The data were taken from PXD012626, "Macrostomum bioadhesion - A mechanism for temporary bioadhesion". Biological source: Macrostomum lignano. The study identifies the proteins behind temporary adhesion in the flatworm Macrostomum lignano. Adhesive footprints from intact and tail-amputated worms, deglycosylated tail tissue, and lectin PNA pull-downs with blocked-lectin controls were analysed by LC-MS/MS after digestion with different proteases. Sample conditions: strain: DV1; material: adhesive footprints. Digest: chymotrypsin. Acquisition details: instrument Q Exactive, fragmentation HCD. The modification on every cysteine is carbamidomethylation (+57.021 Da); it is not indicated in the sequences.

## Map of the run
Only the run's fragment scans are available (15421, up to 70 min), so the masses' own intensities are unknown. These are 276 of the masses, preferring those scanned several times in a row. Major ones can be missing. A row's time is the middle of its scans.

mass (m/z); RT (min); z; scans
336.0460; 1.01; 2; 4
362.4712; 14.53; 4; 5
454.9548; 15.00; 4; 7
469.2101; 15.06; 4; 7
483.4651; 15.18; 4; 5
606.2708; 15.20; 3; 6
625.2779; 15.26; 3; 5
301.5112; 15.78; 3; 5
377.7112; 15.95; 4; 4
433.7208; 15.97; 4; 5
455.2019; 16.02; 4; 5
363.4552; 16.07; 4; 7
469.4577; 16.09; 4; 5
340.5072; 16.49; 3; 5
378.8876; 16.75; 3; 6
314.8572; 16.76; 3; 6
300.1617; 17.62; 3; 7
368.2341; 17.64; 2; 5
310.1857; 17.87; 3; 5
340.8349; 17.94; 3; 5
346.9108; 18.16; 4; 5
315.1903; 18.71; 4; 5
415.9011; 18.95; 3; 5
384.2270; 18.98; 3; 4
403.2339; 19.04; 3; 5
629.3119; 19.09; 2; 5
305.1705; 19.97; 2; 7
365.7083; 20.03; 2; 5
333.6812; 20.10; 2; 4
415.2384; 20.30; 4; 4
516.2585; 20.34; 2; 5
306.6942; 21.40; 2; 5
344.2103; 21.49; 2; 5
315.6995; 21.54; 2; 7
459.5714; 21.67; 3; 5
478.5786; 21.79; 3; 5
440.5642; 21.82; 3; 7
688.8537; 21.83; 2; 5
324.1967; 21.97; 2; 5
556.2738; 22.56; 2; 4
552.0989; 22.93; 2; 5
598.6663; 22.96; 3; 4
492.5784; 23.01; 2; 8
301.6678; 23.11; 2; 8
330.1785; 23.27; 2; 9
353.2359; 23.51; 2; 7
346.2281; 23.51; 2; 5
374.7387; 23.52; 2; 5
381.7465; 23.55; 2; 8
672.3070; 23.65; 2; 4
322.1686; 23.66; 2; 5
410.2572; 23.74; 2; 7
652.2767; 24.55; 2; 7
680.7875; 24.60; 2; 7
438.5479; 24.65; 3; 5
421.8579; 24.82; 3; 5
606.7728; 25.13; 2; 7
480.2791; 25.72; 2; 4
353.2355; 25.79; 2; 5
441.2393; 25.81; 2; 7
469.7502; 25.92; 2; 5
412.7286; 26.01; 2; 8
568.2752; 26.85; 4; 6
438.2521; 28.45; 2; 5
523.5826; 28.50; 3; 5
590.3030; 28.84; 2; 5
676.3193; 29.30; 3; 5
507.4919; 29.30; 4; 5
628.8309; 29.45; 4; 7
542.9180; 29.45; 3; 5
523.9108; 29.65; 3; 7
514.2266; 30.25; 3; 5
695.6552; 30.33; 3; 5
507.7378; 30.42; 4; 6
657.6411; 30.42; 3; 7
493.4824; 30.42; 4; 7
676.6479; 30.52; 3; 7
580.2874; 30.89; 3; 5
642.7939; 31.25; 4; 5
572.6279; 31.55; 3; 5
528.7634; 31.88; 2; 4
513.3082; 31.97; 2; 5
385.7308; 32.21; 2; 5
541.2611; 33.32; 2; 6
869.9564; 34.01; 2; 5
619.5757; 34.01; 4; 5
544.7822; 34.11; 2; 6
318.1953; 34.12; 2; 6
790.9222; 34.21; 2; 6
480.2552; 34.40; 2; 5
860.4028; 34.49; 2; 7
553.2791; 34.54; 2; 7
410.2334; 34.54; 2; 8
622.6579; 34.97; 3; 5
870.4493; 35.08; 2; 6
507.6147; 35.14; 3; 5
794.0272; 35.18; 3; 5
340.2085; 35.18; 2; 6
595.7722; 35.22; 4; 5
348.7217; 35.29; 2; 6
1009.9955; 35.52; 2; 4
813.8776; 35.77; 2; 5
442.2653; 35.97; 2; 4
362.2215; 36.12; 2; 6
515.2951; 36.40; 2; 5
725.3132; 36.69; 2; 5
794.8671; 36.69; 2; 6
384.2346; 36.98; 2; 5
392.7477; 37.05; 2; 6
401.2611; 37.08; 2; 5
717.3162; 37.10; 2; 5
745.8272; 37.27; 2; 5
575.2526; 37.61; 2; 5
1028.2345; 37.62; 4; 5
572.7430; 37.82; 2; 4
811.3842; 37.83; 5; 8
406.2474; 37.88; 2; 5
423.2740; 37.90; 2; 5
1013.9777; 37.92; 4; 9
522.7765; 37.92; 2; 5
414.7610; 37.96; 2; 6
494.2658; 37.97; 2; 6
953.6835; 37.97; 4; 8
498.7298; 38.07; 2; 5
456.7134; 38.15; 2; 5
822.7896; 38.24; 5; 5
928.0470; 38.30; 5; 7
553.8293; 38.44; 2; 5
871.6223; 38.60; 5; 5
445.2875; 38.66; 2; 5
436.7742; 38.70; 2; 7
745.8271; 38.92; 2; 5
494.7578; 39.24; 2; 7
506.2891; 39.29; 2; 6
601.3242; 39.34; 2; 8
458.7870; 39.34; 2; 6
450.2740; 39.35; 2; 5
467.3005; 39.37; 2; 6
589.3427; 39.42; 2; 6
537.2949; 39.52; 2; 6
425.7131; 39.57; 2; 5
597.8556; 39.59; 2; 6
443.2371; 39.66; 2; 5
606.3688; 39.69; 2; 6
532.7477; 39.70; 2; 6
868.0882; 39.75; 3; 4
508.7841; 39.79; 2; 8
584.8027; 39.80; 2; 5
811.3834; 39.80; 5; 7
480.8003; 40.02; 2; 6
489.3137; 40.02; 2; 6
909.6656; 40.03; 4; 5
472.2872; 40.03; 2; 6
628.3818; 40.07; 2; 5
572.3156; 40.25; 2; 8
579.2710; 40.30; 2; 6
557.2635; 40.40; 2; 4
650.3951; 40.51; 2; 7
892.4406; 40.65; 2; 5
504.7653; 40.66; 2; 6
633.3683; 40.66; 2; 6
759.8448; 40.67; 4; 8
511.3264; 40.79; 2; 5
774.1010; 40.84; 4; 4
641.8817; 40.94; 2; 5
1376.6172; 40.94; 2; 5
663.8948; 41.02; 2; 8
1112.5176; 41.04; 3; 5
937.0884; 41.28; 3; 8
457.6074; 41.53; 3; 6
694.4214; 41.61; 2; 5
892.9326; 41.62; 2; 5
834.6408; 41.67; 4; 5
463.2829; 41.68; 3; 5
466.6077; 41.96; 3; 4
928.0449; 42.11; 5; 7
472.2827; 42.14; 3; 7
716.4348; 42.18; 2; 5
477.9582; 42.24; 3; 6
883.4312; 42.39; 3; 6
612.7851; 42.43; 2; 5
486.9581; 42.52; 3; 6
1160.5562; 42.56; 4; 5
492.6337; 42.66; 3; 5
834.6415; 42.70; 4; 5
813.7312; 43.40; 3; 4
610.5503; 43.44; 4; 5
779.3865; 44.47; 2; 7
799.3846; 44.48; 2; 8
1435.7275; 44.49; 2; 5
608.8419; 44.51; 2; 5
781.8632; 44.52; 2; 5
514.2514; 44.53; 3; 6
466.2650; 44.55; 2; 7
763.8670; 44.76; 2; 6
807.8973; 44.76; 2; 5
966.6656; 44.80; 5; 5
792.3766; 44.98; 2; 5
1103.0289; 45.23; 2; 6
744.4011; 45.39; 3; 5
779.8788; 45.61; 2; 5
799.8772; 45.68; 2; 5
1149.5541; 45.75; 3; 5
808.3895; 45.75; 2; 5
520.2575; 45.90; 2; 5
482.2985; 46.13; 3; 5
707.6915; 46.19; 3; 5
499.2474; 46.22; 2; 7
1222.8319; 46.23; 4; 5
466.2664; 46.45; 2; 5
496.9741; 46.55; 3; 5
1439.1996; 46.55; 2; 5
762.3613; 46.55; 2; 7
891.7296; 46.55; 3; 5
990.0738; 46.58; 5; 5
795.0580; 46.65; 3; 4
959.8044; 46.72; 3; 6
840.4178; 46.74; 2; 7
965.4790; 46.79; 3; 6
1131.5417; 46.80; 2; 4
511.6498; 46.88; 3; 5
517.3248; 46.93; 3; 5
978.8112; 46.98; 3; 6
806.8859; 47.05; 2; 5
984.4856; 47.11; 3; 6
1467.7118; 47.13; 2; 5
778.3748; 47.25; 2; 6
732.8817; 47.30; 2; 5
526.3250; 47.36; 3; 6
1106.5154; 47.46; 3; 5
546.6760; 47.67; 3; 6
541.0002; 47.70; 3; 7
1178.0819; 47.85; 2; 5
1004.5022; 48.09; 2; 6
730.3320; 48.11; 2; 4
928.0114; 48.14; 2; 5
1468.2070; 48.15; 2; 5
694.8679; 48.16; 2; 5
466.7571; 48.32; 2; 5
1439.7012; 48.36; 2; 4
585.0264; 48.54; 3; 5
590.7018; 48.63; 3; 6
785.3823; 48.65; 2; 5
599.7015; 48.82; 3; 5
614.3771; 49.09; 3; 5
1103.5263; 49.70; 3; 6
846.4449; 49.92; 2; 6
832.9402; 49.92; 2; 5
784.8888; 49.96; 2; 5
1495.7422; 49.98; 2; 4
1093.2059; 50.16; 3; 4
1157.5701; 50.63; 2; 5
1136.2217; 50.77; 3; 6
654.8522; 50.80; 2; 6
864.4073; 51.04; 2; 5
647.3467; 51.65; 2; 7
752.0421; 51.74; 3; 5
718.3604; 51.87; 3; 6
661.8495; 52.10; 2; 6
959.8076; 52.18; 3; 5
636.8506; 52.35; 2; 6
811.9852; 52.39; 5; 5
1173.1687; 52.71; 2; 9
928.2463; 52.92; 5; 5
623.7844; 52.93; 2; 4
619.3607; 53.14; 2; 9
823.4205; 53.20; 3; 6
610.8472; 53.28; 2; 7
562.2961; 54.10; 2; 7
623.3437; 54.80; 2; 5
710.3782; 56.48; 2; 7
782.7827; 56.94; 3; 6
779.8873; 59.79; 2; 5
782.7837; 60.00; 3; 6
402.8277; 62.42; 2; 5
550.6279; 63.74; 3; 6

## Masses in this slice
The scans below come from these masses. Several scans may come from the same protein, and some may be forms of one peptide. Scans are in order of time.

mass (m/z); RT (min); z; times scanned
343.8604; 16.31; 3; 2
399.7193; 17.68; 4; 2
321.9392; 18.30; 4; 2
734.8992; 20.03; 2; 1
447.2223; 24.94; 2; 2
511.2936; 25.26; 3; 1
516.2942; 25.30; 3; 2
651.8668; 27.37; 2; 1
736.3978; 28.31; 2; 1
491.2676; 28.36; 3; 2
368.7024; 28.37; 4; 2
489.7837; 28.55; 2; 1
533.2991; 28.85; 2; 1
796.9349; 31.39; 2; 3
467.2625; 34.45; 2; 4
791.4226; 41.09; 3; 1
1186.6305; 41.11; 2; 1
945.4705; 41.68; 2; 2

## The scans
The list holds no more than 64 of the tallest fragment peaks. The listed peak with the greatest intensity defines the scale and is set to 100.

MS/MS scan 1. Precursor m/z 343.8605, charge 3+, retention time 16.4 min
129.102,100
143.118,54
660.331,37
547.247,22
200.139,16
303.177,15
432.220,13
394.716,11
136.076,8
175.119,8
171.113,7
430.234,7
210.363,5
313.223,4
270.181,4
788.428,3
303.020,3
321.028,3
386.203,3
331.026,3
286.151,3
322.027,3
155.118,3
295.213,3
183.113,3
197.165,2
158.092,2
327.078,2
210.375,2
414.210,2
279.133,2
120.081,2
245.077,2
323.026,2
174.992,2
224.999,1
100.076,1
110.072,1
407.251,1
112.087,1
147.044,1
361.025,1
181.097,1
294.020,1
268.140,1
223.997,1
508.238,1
Fragment matches:
175.119,y1
303.177,y2
432.220,y3
547.247,y4
660.331,y5
788.428,y6
394.716,y6++
430.234,y7++
171.113,b2
158.092,y1-NH3
286.151,y2-NH3
414.210,y3-H2O
386.203,y6-NH3++
143.118,a2
200.139,internal AK
245.077,internal DE
313.223,internal AKI
112.087,Imm-R-NH3
Proposed sequence: AVAKIDEQR
Match probability: 0.99
Next best: none
Protein: Vitellogenin domain-containing protein (A0A1I8JCU4)

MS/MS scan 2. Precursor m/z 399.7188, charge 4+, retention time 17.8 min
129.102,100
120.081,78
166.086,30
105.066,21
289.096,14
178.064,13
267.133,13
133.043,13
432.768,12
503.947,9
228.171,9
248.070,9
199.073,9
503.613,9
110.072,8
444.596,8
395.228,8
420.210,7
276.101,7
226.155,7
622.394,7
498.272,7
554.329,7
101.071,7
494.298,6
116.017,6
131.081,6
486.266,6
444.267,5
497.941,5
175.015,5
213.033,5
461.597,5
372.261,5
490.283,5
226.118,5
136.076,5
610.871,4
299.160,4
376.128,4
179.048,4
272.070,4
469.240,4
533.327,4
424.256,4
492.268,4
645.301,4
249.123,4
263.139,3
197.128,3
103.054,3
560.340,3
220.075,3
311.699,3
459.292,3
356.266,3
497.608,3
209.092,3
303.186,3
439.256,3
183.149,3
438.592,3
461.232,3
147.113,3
Fragment matches:
166.086,y1
267.133,y2
395.228,y3
494.298,y4
622.394,y5
311.699,y5++
432.768,y7++
490.283,y8++
554.329,y9++
610.871,y10++
503.613,y12+++
248.070,b2
376.128,b3
249.123,y2-H2O
303.186,y5-NH3++
424.256,y7-NH3++
220.075,a2
356.266,internal KKV
486.266,internal KDNK
101.071,Imm-Q
120.081,Imm-F
133.043,Imm-C(cam)
503.947,y12+++ iso1
Proposed sequence: SCQIKDNKKVKTF
Match probability: 0.99
Next best: none
Protein: Vitellogenin domain-containing protein (A0A1I8JCU4)

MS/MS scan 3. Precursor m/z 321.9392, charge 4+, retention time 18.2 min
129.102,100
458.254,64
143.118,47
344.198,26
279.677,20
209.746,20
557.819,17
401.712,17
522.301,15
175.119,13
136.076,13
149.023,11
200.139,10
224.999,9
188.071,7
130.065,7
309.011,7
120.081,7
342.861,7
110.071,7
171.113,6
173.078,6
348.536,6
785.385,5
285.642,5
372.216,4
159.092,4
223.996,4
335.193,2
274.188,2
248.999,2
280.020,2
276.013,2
Relative to scan 1, this peptide measures about 255.17 Da heavier. The peaks in common include scan 1's b2 and y1. Moved by the same mass, divided by the ion's charge: that scan's y6++ to 522.301 (y8++ here), y7++ to 557.819 (y9++ here).
Fragment matches:
175.119,y1
274.188,y2
279.677,y4++
344.198,y5++
401.712,y6++
458.254,y7++
522.301,y8++
348.536,y8+++
557.819,y9++
372.216,y9+++
171.113,b2
335.193,y5-H2O++
785.385,y6-NH3
143.118,a2
200.139,internal AK
Proposed sequence: AVAKIDEQRVR
Match probability: 0.99
Next best: none
Protein: Vitellogenin domain-containing protein (A0A1I8JCU4)

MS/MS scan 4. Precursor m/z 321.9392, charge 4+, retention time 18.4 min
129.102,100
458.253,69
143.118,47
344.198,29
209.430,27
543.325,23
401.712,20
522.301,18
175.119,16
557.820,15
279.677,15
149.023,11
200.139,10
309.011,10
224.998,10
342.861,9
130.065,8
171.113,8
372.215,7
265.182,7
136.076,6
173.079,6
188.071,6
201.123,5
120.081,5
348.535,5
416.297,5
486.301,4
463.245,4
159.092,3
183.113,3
Same precursor as scan 3 and at about the same time. The peaks in common include scan 3's y4++, y5++, y6++, y7++, y8++, y8+++, y9++ and y9+++.
Fragment matches:
175.119,y1
279.677,y4++
344.198,y5++
401.712,y6++
458.253,y7++
522.301,y8++
348.535,y8+++
557.820,y9++
372.215,y9+++
171.113,b2
143.118,a2
200.139,internal AK
Proposed sequence: AVAKIDEQRVR
Match probability: 0.99
Next best: none
Protein: Vitellogenin domain-containing protein (A0A1I8JCU4)

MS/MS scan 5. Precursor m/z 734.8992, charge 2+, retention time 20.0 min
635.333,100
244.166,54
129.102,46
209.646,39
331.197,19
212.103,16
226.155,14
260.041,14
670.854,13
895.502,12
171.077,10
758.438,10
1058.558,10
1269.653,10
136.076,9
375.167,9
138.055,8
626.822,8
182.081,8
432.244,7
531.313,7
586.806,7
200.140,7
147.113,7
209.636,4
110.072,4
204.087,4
Fragment matches:
147.113,y1
244.166,y2
331.197,y3
432.244,y4
531.313,y5
758.438,y7
895.502,y8
1058.558,y9
586.806,y10++
1269.653,y11
635.333,y11++
670.854,y12++
200.140,b2
129.102,y1-H2O
226.155,y2-H2O
626.822,y11-NH3++
212.103,internal PN
375.167,internal PNY
110.072,Imm-H
136.076,Imm-Y
Proposed sequence: KAPNYHQVVTSPK
Match probability: 0.99
Next best: none
Protein: Vitellogenin domain-containing protein (A0A1I8JCU4)

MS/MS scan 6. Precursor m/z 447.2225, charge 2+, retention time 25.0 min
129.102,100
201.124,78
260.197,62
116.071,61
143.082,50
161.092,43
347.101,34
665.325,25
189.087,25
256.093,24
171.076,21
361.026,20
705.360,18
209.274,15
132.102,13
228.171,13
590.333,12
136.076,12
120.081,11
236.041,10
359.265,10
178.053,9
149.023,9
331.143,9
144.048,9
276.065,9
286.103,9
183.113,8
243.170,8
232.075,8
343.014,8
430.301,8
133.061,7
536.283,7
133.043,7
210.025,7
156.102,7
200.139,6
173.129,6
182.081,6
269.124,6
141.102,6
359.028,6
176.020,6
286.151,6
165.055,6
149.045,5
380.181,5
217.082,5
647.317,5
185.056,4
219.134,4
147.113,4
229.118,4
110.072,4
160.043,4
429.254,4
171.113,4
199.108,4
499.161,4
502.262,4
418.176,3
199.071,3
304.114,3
Fragment matches:
132.102,y1
260.197,y2
359.265,y3
430.301,y4
590.333,y5
705.360,y6
189.087,b2
304.114,b3
243.170,y2-NH3
171.076,b2-H2O
286.103,b3-H2O
161.092,a2
331.143,internal CAV
347.101,internal DCA
133.043,Imm-C(cam)
Proposed sequence: STDCAVKL
Match probability: 0.99
Next best: none
Protein: Vitellogenin domain-containing protein (A0A1I8JCU4)

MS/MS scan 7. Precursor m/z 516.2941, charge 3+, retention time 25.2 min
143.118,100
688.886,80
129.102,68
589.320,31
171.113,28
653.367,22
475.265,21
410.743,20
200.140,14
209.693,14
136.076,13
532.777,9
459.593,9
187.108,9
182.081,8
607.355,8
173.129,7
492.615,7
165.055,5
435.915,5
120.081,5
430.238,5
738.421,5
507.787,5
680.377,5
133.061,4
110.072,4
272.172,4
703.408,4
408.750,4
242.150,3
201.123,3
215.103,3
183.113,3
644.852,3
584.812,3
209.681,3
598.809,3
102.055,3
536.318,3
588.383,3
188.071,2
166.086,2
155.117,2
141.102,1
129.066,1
Compared with scan 3, this peptide measures about 262.13 Da heavier. Shared peaks include scan 3's b2. Moved by the same mass, divided by the ion's charge: scan 3's y2 to 536.318 (y4 here), y4++ to 410.743 (y6++ here), y5++ to 475.265 (y7++ here), y6++ to 532.777 (y8++ here), y7++ to 589.320 (y9++ here).
Fragment matches:
182.081,y1
536.318,y4
410.743,y6++
475.265,y7++
532.777,y8++
589.320,y9++
653.367,y10++
435.915,y10+++
688.886,y11++
459.593,y11+++
738.421,y12++
492.615,y12+++
171.113,b2
242.150,b3
644.852,y10-NH3++
680.377,y11-NH3++
143.118,a2
200.140,internal AK
102.055,Imm-E
136.076,Imm-Y
Proposed sequence: AVAKIDEQRVRVY
Match probability: 0.99
Next best: none
Protein: Vitellogenin domain-containing protein (A0A1I8JCU4)

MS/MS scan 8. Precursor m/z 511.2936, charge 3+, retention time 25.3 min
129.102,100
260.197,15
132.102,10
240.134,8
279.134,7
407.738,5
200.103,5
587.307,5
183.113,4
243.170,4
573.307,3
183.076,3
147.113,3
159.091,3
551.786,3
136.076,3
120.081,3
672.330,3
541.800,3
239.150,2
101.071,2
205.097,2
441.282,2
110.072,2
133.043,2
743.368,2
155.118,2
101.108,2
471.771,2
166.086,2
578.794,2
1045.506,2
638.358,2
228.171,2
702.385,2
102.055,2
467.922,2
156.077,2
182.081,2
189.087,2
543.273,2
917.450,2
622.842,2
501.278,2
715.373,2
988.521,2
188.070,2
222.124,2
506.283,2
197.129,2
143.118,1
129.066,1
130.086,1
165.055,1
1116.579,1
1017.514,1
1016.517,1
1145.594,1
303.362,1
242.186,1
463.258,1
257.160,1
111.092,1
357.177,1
Fragment matches:
132.102,y1
260.197,y2
638.358,y11++
702.385,y12++
257.160,b2
471.771,b8++
551.786,b9++
587.307,b10++
242.186,y2-H2O
243.170,y2-NH3
573.307,y5-NH3
1145.594,y10-NH3
239.150,b2-H2O
240.134,b2-NH3
120.081,b2-H2O++
463.258,b8-NH3++
543.273,b9-NH3++
578.794,b10-NH3++
101.108,a1
101.071,Imm-Q
133.043,Imm-C(cam)
Proposed sequence: KQIIRSTDCAVKL
Match probability: 0.98
Next best: none
Protein: Vitellogenin domain-containing protein (A0A1I8JCU4)

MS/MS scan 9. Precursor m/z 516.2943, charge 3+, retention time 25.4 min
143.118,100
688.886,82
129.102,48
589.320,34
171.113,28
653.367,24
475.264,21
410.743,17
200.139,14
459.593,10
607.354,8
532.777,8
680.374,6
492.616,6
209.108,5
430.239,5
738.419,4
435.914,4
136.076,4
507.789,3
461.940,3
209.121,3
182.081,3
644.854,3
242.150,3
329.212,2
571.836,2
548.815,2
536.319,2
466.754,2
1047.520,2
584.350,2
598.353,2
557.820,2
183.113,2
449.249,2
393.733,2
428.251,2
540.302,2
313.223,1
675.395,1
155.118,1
Same precursor as scan 7 and at about the same time. Shared peaks include that scan's y8++, y9++, y10++, y10+++, y11++, y11+++, y12++ and y12+++.
Fragment matches:
182.081,y1
536.319,y4
410.743,y6++
475.264,y7++
532.777,y8++
589.320,y9++
653.367,y10++
435.914,y10+++
688.886,y11++
459.593,y11+++
738.419,y12++
492.616,y12+++
171.113,b2
242.150,b3
598.353,b6
675.395,y5-NH3
466.754,y7-NH3++
1047.520,y8-NH3
644.854,y10-NH3++
680.374,y11-NH3++
143.118,a2
200.139,internal AK
313.223,internal AKI
428.251,internal AKID
136.076,Imm-Y
Proposed sequence: AVAKIDEQRVRVY
Match probability: 0.99
Next best: none
Protein: Vitellogenin domain-containing protein (A0A1I8JCU4)

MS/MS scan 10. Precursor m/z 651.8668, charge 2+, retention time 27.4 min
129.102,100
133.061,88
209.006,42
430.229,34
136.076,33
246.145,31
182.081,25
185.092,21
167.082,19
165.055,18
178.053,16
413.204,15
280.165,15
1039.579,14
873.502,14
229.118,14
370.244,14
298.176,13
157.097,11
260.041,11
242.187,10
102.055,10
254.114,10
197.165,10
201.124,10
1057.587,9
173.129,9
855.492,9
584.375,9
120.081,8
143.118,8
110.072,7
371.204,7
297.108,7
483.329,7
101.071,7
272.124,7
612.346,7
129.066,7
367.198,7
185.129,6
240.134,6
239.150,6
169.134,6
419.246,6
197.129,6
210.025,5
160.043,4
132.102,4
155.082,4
Fragment matches:
133.061,y1
246.145,y2
430.229,y4
370.244,b3
483.329,b4
584.375,b5
873.502,b8
1057.587,b10
229.118,y2-NH3
413.204,y4-NH3
239.150,b2-H2O
240.134,b2-NH3
855.492,b8-H2O
1039.579,b10-H2O
254.114,internal SPS-H2O
272.124,internal SPS
280.165,internal PSL-H2O
298.176,internal PSL
101.071,Imm-Q
Proposed sequence: KQILTTTSPSLN
Match probability: 0.99
Next best: none
Protein: Vitellogenin domain-containing protein (A0A1I8JCU4)

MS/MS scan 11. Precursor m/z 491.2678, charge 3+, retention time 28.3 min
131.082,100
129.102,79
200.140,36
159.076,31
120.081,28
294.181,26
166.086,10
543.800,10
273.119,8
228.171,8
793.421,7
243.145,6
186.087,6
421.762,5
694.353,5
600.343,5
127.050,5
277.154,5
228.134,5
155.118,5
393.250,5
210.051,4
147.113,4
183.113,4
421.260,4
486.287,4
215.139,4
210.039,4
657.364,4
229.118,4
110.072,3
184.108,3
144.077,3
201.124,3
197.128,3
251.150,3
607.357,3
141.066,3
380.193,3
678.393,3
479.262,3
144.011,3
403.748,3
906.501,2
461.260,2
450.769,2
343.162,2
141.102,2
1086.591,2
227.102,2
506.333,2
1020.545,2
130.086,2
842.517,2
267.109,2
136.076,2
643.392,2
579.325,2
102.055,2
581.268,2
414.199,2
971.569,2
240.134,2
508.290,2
Fragment matches:
166.086,y1
294.181,y2
393.250,y3
197.128,y3++
506.333,y4
643.392,y5
450.769,y7++
971.569,y8
486.287,y8++
1086.591,y9
543.800,y9++
600.343,y10++
657.364,y11++
159.076,b2
273.119,b3
277.154,y2-NH3
141.066,b2-H2O
131.082,a2
186.087,internal AN
200.140,internal AK
201.124,internal ID-CO
228.134,internal NI
228.171,internal VK
229.118,internal ID
251.150,internal HL
267.109,internal EH
343.162,internal NID
380.193,internal EHL
414.199,internal ANID
479.262,internal EHLV
508.290,internal KEHL
102.055,Imm-E
110.072,Imm-H
120.081,Imm-F
Proposed sequence: SANIDAKEHLVKF
Match probability: 0.99
Next best: none
Protein: Vitellogenin domain-containing protein (A0A1I8JCU4)

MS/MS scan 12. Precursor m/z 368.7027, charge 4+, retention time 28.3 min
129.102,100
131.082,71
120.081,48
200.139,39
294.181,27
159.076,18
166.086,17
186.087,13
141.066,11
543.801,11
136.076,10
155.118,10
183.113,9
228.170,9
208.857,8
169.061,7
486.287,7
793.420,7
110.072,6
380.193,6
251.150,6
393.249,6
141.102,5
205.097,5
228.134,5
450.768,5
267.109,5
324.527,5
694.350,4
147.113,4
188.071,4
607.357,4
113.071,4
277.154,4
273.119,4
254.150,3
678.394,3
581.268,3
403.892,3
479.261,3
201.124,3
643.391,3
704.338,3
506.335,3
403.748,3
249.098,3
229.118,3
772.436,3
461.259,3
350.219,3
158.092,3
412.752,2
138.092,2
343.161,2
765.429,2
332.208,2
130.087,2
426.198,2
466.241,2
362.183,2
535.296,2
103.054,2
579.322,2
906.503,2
Same neutral mass as scan 11, at another charge and at about the same time. Recurring here: scan 11's y1, y2, y3, y4, y5, y7++, y8++ and y9++.
Fragment matches:
166.086,y1
294.181,y2
393.249,y3
506.335,y4
643.391,y5
772.436,y6
450.768,y7++
486.287,y8++
324.527,y8+++
543.801,y9++
159.076,b2
273.119,b3
277.154,y2-NH3
141.066,b2-H2O
131.082,a2
158.092,internal AN-CO
186.087,internal AN
200.139,internal AK
201.124,internal ID-CO
228.134,internal NI
228.170,internal VK
229.118,internal ID
249.098,internal EH-H2O
251.150,internal HL
267.109,internal EH
343.161,internal NID
350.219,internal HLV
362.183,internal EHL-H2O
380.193,internal EHL
466.241,internal AKEH
479.261,internal EHLV
110.072,Imm-H
120.081,Imm-F
Proposed sequence: SANIDAKEHLVKF
Match probability: 0.99
Next best: none
Protein: Vitellogenin domain-containing protein (A0A1I8JCU4)

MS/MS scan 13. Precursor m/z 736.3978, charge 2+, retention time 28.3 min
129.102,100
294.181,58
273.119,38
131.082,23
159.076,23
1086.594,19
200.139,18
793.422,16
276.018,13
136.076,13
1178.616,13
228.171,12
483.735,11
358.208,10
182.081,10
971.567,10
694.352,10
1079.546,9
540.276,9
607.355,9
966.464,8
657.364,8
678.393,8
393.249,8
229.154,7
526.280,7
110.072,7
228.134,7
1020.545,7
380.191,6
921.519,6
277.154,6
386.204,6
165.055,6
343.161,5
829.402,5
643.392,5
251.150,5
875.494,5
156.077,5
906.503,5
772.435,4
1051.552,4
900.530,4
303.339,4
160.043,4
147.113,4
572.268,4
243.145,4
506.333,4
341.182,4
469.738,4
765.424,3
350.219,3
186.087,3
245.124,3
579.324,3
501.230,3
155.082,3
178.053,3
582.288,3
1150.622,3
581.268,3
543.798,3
The same neutral mass as scan 11, at another charge and at about the same time. The peaks in common include that scan's y2, y3, y4, y5, y8, y9, y9++ and y11++.
Fragment matches:
294.181,y2
393.249,y3
506.333,y4
643.392,y5
772.435,y6
900.530,y7
971.567,y8
1086.594,y9
543.798,y9++
657.364,y11++
159.076,b2
273.119,b3
386.204,b4
501.230,b5
572.268,b6
829.402,b8
966.464,b9
483.735,b9++
1079.546,b10
540.276,b10++
1178.616,b11
277.154,y2-NH3
131.082,a2
245.124,a3
358.208,a4
1051.552,a10
1150.622,a11
186.087,internal AN
200.139,internal AK
228.134,internal NI
228.171,internal VK
251.150,internal HL
343.161,internal NID
350.219,internal HLV
380.191,internal EHL
110.072,Imm-H
Proposed sequence: SANIDAKEHLVKF
Match probability: 0.99
Next best: none
Protein: Vitellogenin domain-containing protein (A0A1I8JCU4)

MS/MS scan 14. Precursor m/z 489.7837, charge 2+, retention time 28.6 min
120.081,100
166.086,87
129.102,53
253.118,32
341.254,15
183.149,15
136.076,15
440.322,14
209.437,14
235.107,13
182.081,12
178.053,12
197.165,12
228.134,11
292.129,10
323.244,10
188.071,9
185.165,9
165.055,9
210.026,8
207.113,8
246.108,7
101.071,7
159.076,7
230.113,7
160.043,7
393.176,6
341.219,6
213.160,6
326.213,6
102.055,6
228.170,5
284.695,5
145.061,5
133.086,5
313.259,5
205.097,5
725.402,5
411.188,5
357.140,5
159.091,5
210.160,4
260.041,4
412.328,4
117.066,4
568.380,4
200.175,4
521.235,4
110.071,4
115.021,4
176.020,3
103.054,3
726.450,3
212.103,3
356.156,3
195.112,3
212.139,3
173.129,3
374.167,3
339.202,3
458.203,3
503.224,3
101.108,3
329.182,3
Fragment matches:
166.086,y1
253.118,y2
411.188,y4
228.170,b2
341.254,b3
440.322,b4
568.380,b5
284.695,b5++
726.450,b7
235.107,y2-H2O
292.129,y3-H2O
393.176,y4-H2O
521.235,y5-H2O
210.160,b2-H2O
323.244,b3-H2O
326.213,b6-H2O++
101.108,a1
200.175,a2
313.259,a3
412.328,a4
117.066,internal GS-CO
145.061,internal GS
159.076,internal TG
185.165,internal VI-CO
212.103,internal QT-H2O
213.160,internal VI
228.134,internal VQ
230.113,internal QT
246.108,internal TGS
329.182,internal VQT
341.219,internal IVQ
374.167,internal QTGS
101.071,Imm-Q
120.081,Imm-F
Proposed sequence: KVIVQTGSF
Match probability: 0.99
Next best: none
Protein: Vitellogenin domain-containing protein (A0A1I8JCU4)

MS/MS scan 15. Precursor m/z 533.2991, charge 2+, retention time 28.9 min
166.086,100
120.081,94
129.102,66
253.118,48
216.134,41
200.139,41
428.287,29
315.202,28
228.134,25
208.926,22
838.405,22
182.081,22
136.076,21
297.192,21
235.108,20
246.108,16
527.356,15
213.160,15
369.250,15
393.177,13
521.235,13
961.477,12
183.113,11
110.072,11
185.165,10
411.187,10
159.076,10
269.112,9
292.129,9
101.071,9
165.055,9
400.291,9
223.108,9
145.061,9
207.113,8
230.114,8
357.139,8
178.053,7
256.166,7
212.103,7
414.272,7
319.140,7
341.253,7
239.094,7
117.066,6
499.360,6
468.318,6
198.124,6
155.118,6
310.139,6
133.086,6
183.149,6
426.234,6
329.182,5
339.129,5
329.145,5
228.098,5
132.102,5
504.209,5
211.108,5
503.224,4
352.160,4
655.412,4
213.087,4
Relative to scan 14, this peptide measures about 87.03 Da heavier. The peaks in common include that scan's y1, y2 and y4. Shifted by that mass: scan 14's b2 to 315.202 (b3 here), b3 to 428.287 (b4 here), b4 to 527.356 (b5 here), b5 to 655.412 (b6 here).
Fragment matches:
166.086,y1
253.118,y2
310.139,y3
411.187,y4
216.134,b2
315.202,b3
428.287,b4
527.356,b5
655.412,b6
235.108,y2-H2O
292.129,y3-H2O
393.177,y4-H2O
521.235,y5-H2O
198.124,b2-H2O
297.192,b3-H2O
400.291,a4
499.360,a5
117.066,internal GS-CO
145.061,internal GS
159.076,internal TG
185.165,internal VI-CO
200.139,internal VQ-CO
212.103,internal QT-H2O
213.160,internal VI
228.098,internal TGS-H2O
228.134,internal VQ
230.114,internal QT
246.108,internal TGS
329.182,internal VQT
341.253,internal KVI
101.071,Imm-Q
120.081,Imm-F
Proposed sequence: SKVIVQTGSF
Match probability: 0.99
Next best: none
Protein: Vitellogenin domain-containing protein (A0A1I8JCU4)

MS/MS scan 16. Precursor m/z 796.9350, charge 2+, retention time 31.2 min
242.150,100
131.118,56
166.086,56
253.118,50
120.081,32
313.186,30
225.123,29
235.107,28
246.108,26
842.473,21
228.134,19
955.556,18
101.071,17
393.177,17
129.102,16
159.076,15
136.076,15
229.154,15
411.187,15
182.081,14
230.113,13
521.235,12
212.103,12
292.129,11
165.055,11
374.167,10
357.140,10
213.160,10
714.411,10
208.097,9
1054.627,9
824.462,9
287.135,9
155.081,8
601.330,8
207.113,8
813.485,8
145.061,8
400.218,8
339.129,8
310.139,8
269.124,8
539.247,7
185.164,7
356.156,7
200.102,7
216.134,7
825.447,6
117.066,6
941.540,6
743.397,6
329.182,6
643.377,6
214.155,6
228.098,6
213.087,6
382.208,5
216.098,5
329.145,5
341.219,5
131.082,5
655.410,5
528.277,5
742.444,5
Relative to scan 15, this peptide measures about 527.27 Da heavier. Shared peaks include scan 15's y1, y2, y3 and y4. Moved by the same mass: that scan's b2 to 743.397 (b7 here), b3 to 842.473 (b8 here), b4 to 955.556 (b9 here), b5 to 1054.627 (b10 here).
Fragment matches:
166.086,y1
253.118,y2
310.139,y3
411.187,y4
539.247,y5
242.150,b2
313.186,b3
400.218,b4
528.277,b5
743.397,b7
842.473,b8
955.556,b9
1054.627,b10
235.107,y2-H2O
292.129,y3-H2O
393.177,y4-H2O
521.235,y5-H2O
225.123,b2-NH3
382.208,b4-H2O
824.462,b8-H2O
825.447,b8-NH3
214.155,a2
117.066,internal GS-CO
131.082,internal AS-CO
145.061,internal GS
159.076,internal AS
185.164,internal VI-CO
200.102,internal QA
212.103,internal QT-H2O
213.160,internal VI
216.098,internal SQ
216.134,internal SK
228.098,internal TGS-H2O
228.134,internal VQ
230.113,internal QT
246.108,internal TGS
269.124,internal QAS-H2O
287.135,internal QAS
329.182,internal VQT
341.219,internal IVQ
374.167,internal ASQS
101.071,Imm-Q
120.081,Imm-F
Proposed sequence: LQASQSKVIVQTGSF
Match probability: 0.99
Next best: none
Protein: Vitellogenin domain-containing protein (A0A1I8JCU4)

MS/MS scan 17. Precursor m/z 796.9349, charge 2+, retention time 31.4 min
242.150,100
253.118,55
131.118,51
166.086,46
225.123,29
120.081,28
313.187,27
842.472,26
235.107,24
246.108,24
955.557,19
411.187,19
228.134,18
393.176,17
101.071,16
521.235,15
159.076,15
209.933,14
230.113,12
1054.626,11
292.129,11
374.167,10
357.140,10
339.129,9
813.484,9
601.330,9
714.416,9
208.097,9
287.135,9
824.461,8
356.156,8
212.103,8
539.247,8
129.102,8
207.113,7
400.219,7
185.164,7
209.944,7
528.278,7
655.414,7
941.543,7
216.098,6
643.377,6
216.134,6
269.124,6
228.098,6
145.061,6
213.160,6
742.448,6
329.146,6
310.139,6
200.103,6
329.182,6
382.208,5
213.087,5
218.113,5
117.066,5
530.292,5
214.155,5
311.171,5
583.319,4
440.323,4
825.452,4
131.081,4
The same precursor as scan 16 and at about the same time. Recurring here: scan 16's b8, b9, b10, y1, y2, y3, y4 and y5.
Fragment matches:
166.086,y1
253.118,y2
310.139,y3
411.187,y4
539.247,y5
242.150,b2
313.187,b3
400.219,b4
528.278,b5
842.472,b8
955.557,b9
1054.626,b10
235.107,y2-H2O
292.129,y3-H2O
393.176,y4-H2O
521.235,y5-H2O
225.123,b2-NH3
382.208,b4-H2O
824.461,b8-H2O
825.452,b8-NH3
214.155,a2
117.066,internal GS-CO
131.081,internal AS-CO
145.061,internal GS
159.076,internal AS
185.164,internal VI-CO
200.103,internal QA
212.103,internal QT-H2O
213.160,internal VI
216.098,internal SQ
216.134,internal SK
228.098,internal TGS-H2O
228.134,internal VQ
230.113,internal QT
246.108,internal TGS
269.124,internal QAS-H2O
287.135,internal QAS
311.171,internal VQT-H2O
329.182,internal VQT
374.167,internal ASQS
440.323,internal KVIV
101.071,Imm-Q
120.081,Imm-F
Proposed sequence: LQASQSKVIVQTGSF
Match probability: 0.99
Next best: none
Protein: Vitellogenin domain-containing protein (A0A1I8JCU4)

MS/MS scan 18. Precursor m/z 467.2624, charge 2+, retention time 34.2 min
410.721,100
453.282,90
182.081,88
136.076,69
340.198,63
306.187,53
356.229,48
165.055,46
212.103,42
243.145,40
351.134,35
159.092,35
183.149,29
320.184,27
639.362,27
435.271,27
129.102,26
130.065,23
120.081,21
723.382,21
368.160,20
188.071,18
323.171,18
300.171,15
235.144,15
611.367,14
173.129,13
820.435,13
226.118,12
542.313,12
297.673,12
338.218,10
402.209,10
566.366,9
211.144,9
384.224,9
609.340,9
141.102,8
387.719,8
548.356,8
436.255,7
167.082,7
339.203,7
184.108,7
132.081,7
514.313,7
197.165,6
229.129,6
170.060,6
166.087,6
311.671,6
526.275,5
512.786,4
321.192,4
Fragment matches:
182.081,y1
368.160,y2
609.340,y4
723.382,y5
820.435,y6
410.721,y6++
211.144,b2
453.282,b4
566.366,b5
402.209,y6-NH3++
435.271,b4-H2O
436.255,b4-NH3
548.356,b5-H2O
183.149,a2
184.108,internal PN-CO
212.103,internal PN
243.145,internal NK
300.171,internal IW
340.198,internal PNK
356.229,internal NKI
639.362,internal PNKIW
136.076,Imm-Y
159.092,Imm-W
Proposed sequence: LPNKIWY
Match probability: 0.99
Next best: none
Protein: Vitellogenin domain-containing protein (A0A1I8JCU4)

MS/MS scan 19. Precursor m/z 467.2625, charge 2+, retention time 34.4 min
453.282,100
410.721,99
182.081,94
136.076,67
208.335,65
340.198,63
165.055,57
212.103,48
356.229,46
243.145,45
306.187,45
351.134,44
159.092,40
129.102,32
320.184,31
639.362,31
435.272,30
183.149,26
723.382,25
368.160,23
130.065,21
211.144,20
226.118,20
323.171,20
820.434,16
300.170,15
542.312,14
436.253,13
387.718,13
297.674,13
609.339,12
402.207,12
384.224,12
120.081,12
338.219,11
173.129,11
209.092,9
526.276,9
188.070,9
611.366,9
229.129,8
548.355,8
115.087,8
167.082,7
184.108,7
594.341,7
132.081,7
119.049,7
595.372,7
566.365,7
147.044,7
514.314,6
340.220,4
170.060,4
The same precursor as scan 18 and at about the same time. The peaks in common include scan 18's b4, b5, y1, y2, y4, y5, y6 and y6++.
Fragment matches:
182.081,y1
368.160,y2
609.339,y4
723.382,y5
820.434,y6
410.721,y6++
211.144,b2
453.282,b4
566.365,b5
402.207,y6-NH3++
435.272,b4-H2O
436.253,b4-NH3
548.355,b5-H2O
183.149,a2
184.108,internal PN-CO
212.103,internal PN
243.145,internal NK
300.170,internal IW
340.198,internal PNK
356.229,internal NKI
542.312,internal NKIW
639.362,internal PNKIW
136.076,Imm-Y
159.092,Imm-W
Proposed sequence: LPNKIWY
Match probability: 0.99
Next best: none
Protein: Vitellogenin domain-containing protein (A0A1I8JCU4)

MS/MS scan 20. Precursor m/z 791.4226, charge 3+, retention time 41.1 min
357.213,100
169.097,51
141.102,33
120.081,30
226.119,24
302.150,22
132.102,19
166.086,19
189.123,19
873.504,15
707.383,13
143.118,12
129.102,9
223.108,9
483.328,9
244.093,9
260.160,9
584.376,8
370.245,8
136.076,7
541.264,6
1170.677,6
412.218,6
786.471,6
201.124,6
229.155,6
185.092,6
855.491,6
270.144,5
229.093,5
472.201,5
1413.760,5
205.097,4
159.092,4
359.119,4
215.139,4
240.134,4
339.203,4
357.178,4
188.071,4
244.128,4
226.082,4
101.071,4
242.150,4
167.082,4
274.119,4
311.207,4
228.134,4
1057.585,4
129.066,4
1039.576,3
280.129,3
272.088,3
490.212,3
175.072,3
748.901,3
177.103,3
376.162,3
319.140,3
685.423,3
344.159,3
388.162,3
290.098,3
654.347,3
Relative to scan 10, this peptide measures about 1069.53 Da heavier. Recurring here: that scan's b3, b4, b5, b8 and b10.
Fragment matches:
132.102,y1
189.123,y2
260.160,y3
357.213,y4
370.245,b3
483.328,b4
584.376,b5
685.423,b6
786.471,b7
873.504,b8
1057.585,b10
1170.677,b11
1413.760,b13
707.383,b13++
242.150,y3-H2O
339.203,y4-H2O
654.347,y7-H2O
240.134,b2-NH3
120.081,b2-H2O++
855.491,b8-H2O
1039.576,b10-H2O
129.066,internal AG
141.102,internal PA-CO
167.082,internal SP-H2O
169.097,internal PA
175.072,internal SS
185.092,internal SP
201.124,internal SL
215.139,internal LT
226.082,internal NE-H2O
226.119,internal PAG
228.134,internal LN
244.093,internal NE
272.088,internal SSD-H2O
290.098,internal SSD
357.178,internal LNE
412.218,internal PSLN
541.264,internal PSLNE
101.071,Imm-Q
Proposed sequence: KQILTTTSPSLNELSSDSLPAGL
Match probability: 0.99
Next best: none
Protein: Vitellogenin domain-containing protein (A0A1I8JCU4)

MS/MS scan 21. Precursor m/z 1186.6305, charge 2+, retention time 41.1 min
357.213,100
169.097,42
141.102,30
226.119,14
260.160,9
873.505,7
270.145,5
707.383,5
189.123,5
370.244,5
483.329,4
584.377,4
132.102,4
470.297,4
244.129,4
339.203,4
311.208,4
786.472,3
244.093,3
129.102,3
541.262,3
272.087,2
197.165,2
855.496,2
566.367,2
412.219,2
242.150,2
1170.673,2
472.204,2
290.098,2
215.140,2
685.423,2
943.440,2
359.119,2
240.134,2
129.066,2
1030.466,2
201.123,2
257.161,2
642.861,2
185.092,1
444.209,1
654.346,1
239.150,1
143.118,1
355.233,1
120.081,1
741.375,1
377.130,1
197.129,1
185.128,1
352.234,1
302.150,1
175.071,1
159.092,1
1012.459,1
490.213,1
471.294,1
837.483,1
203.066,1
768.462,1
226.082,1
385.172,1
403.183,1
The same neutral mass as scan 20, at another charge and at about the same time. Recurring here: scan 20's b7, b8, b11, b13++, y1, y2, y3 and y4.
Fragment matches:
132.102,y1
189.123,y2
260.160,y3
357.213,y4
470.297,y5
257.161,b2
370.244,b3
483.329,b4
584.377,b5
685.423,b6
786.472,b7
873.505,b8
1170.673,b11
642.861,b12++
707.383,b13++
242.150,y3-H2O
339.203,y4-H2O
654.346,y7-H2O
741.375,y8-H2O
239.150,b2-H2O
240.134,b2-NH3
352.234,b3-H2O
566.367,b5-H2O
768.462,b7-H2O
855.496,b8-H2O
129.066,internal AG
141.102,internal PA-CO
169.097,internal PA
175.071,internal SS
185.092,internal SP
197.129,internal LT-H2O
201.123,internal SL
203.066,internal SD
215.140,internal LT
226.082,internal NE-H2O
226.119,internal PAG
244.093,internal NE
272.087,internal SSD-H2O
290.098,internal SSD
355.233,internal QIL
377.130,internal SSDS
403.183,internal LSSD
412.219,internal PSLN
444.209,internal SLNE
541.262,internal PSLNE
Proposed sequence: KQILTTTSPSLNELSSDSLPAGL
Match probability: 0.99
Next best: none
Protein: Vitellogenin domain-containing protein (A0A1I8JCU4)

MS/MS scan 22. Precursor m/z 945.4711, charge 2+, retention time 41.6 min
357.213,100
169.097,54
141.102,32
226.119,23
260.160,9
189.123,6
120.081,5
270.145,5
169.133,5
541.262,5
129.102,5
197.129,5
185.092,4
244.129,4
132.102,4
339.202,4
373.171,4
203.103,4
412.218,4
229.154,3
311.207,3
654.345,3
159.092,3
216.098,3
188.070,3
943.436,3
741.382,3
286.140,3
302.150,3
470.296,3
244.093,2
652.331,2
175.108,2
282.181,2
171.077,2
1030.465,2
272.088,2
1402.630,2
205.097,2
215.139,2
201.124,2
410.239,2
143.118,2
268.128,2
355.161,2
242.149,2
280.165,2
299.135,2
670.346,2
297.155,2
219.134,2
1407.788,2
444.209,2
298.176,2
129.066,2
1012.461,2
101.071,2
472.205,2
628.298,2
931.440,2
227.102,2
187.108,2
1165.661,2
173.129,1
Relative to scan 20, the neutral mass is about 482.32 Da lighter. The peaks in common include that scan's y1, y2, y3 and y4. Shifted by that mass: that scan's b6 to 203.103 (b2 here), b13 to 931.440 (b9 here).
Fragment matches:
132.102,y1
189.123,y2
260.160,y3
357.213,y4
470.296,y5
203.103,b2
931.440,b9
242.149,y3-H2O
339.202,y4-H2O
654.345,y7-H2O
741.382,y8-H2O
185.092,b2-H2O
286.140,b3-H2O
373.171,b4-H2O
670.346,b7-H2O
1402.630,b14-H2O
175.108,a2
226.119,internal PAG
280.165,internal PSL-H2O
282.181,internal LPA
298.176,internal PSL
412.218,internal PSLN
444.209,internal SLNE
541.262,internal PSLNE
Proposed sequence: TTTSPSLNELSSDSLPAGL
Match probability: 0.90
Next best: none
Protein: Vitellogenin domain-containing protein (A0A1I8JCU4)

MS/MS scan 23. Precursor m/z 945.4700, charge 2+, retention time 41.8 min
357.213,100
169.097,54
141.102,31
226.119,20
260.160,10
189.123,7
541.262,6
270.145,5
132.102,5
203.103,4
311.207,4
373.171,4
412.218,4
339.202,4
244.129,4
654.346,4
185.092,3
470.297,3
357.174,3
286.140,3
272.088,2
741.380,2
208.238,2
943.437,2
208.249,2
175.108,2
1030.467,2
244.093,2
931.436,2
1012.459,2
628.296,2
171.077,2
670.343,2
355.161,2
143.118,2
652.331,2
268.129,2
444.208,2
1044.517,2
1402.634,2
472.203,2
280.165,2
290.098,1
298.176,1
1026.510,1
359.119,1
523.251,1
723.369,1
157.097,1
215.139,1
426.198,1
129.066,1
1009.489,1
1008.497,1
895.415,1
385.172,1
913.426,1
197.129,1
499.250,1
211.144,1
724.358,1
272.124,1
The same precursor as scan 22 and at about the same time. The peaks in common include that scan's b2, b9, y1, y2, y3, y4 and y5.
Fragment matches:
132.102,y1
189.123,y2
260.160,y3
357.213,y4
470.297,y5
203.103,b2
931.436,b9
1044.517,b10
339.202,y4-H2O
654.346,y7-H2O
741.380,y8-H2O
185.092,b2-H2O
286.140,b3-H2O
373.171,b4-H2O
670.343,b7-H2O
913.426,b9-H2O
1026.510,b10-H2O
1402.634,b14-H2O
175.108,a2
129.066,internal AG
141.102,internal PA-CO
169.097,internal PA
211.144,internal LP
226.119,internal PAG
244.093,internal NE
272.088,internal SSD-H2O
272.124,internal SPS
280.165,internal PSL-H2O
290.098,internal SSD
298.176,internal PSL
357.174,internal LNE
412.218,internal PSLN
444.208,internal SLNE
541.262,internal PSLNE
Proposed sequence: TTTSPSLNELSSDSLPAGL
Match probability: 0.90
Next best: none
Protein: Vitellogenin domain-containing protein (A0A1I8JCU4)

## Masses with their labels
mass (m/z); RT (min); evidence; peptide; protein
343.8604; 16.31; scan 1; AVAKIDEQR; Vitellogenin domain-containing protein (A0A1I8JCU4)
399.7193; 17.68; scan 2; SCQIKDNKKVKTF; Vitellogenin domain-containing protein (A0A1I8JCU4)
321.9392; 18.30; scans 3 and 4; AVAKIDEQRVR; Vitellogenin domain-containing protein (A0A1I8JCU4)
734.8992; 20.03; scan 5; KAPNYHQVVTSPK; Vitellogenin domain-containing protein (A0A1I8JCU4)
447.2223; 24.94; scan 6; STDCAVKL; Vitellogenin domain-containing protein (A0A1I8JCU4)
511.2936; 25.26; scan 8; KQIIRSTDCAVKL; Vitellogenin domain-containing protein (A0A1I8JCU4)
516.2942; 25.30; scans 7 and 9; AVAKIDEQRVRVY; Vitellogenin domain-containing protein (A0A1I8JCU4)
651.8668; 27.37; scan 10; KQILTTTSPSLN; Vitellogenin domain-containing protein (A0A1I8JCU4)
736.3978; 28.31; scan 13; SANIDAKEHLVKF; Vitellogenin domain-containing protein (A0A1I8JCU4)
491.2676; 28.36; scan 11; SANIDAKEHLVKF; Vitellogenin domain-containing protein (A0A1I8JCU4)
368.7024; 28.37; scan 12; SANIDAKEHLVKF; Vitellogenin domain-containing protein (A0A1I8JCU4)
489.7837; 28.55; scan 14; KVIVQTGSF; Vitellogenin domain-containing protein (A0A1I8JCU4)
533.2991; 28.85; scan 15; SKVIVQTGSF; Vitellogenin domain-containing protein (A0A1I8JCU4)
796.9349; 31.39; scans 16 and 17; LQASQSKVIVQTGSF; Vitellogenin domain-containing protein (A0A1I8JCU4)
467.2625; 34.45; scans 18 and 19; LPNKIWY; Vitellogenin domain-containing protein (A0A1I8JCU4)
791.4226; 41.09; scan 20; KQILTTTSPSLNELSSDSLPAGL; Vitellogenin domain-containing protein (A0A1I8JCU4)
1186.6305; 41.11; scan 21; KQILTTTSPSLNELSSDSLPAGL; Vitellogenin domain-containing protein (A0A1I8JCU4)
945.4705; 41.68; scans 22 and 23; TTTSPSLNELSSDSLPAGL; Vitellogenin domain-containing protein (A0A1I8JCU4)

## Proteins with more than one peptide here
- Scans 1, 2, 3, 4, 5, 6, 7, 8, 9, 10, 11, 12, 13, 14, 15, 16, 17, 18, 19, 20, 21, 22 and 23: 15 peptides of Vitellogenin domain-containing protein (A0A1I8JCU4). These scans cover residues 1614-1626, 1658-1664, 1675-1687 and 1700-1776 of its 2081 residues.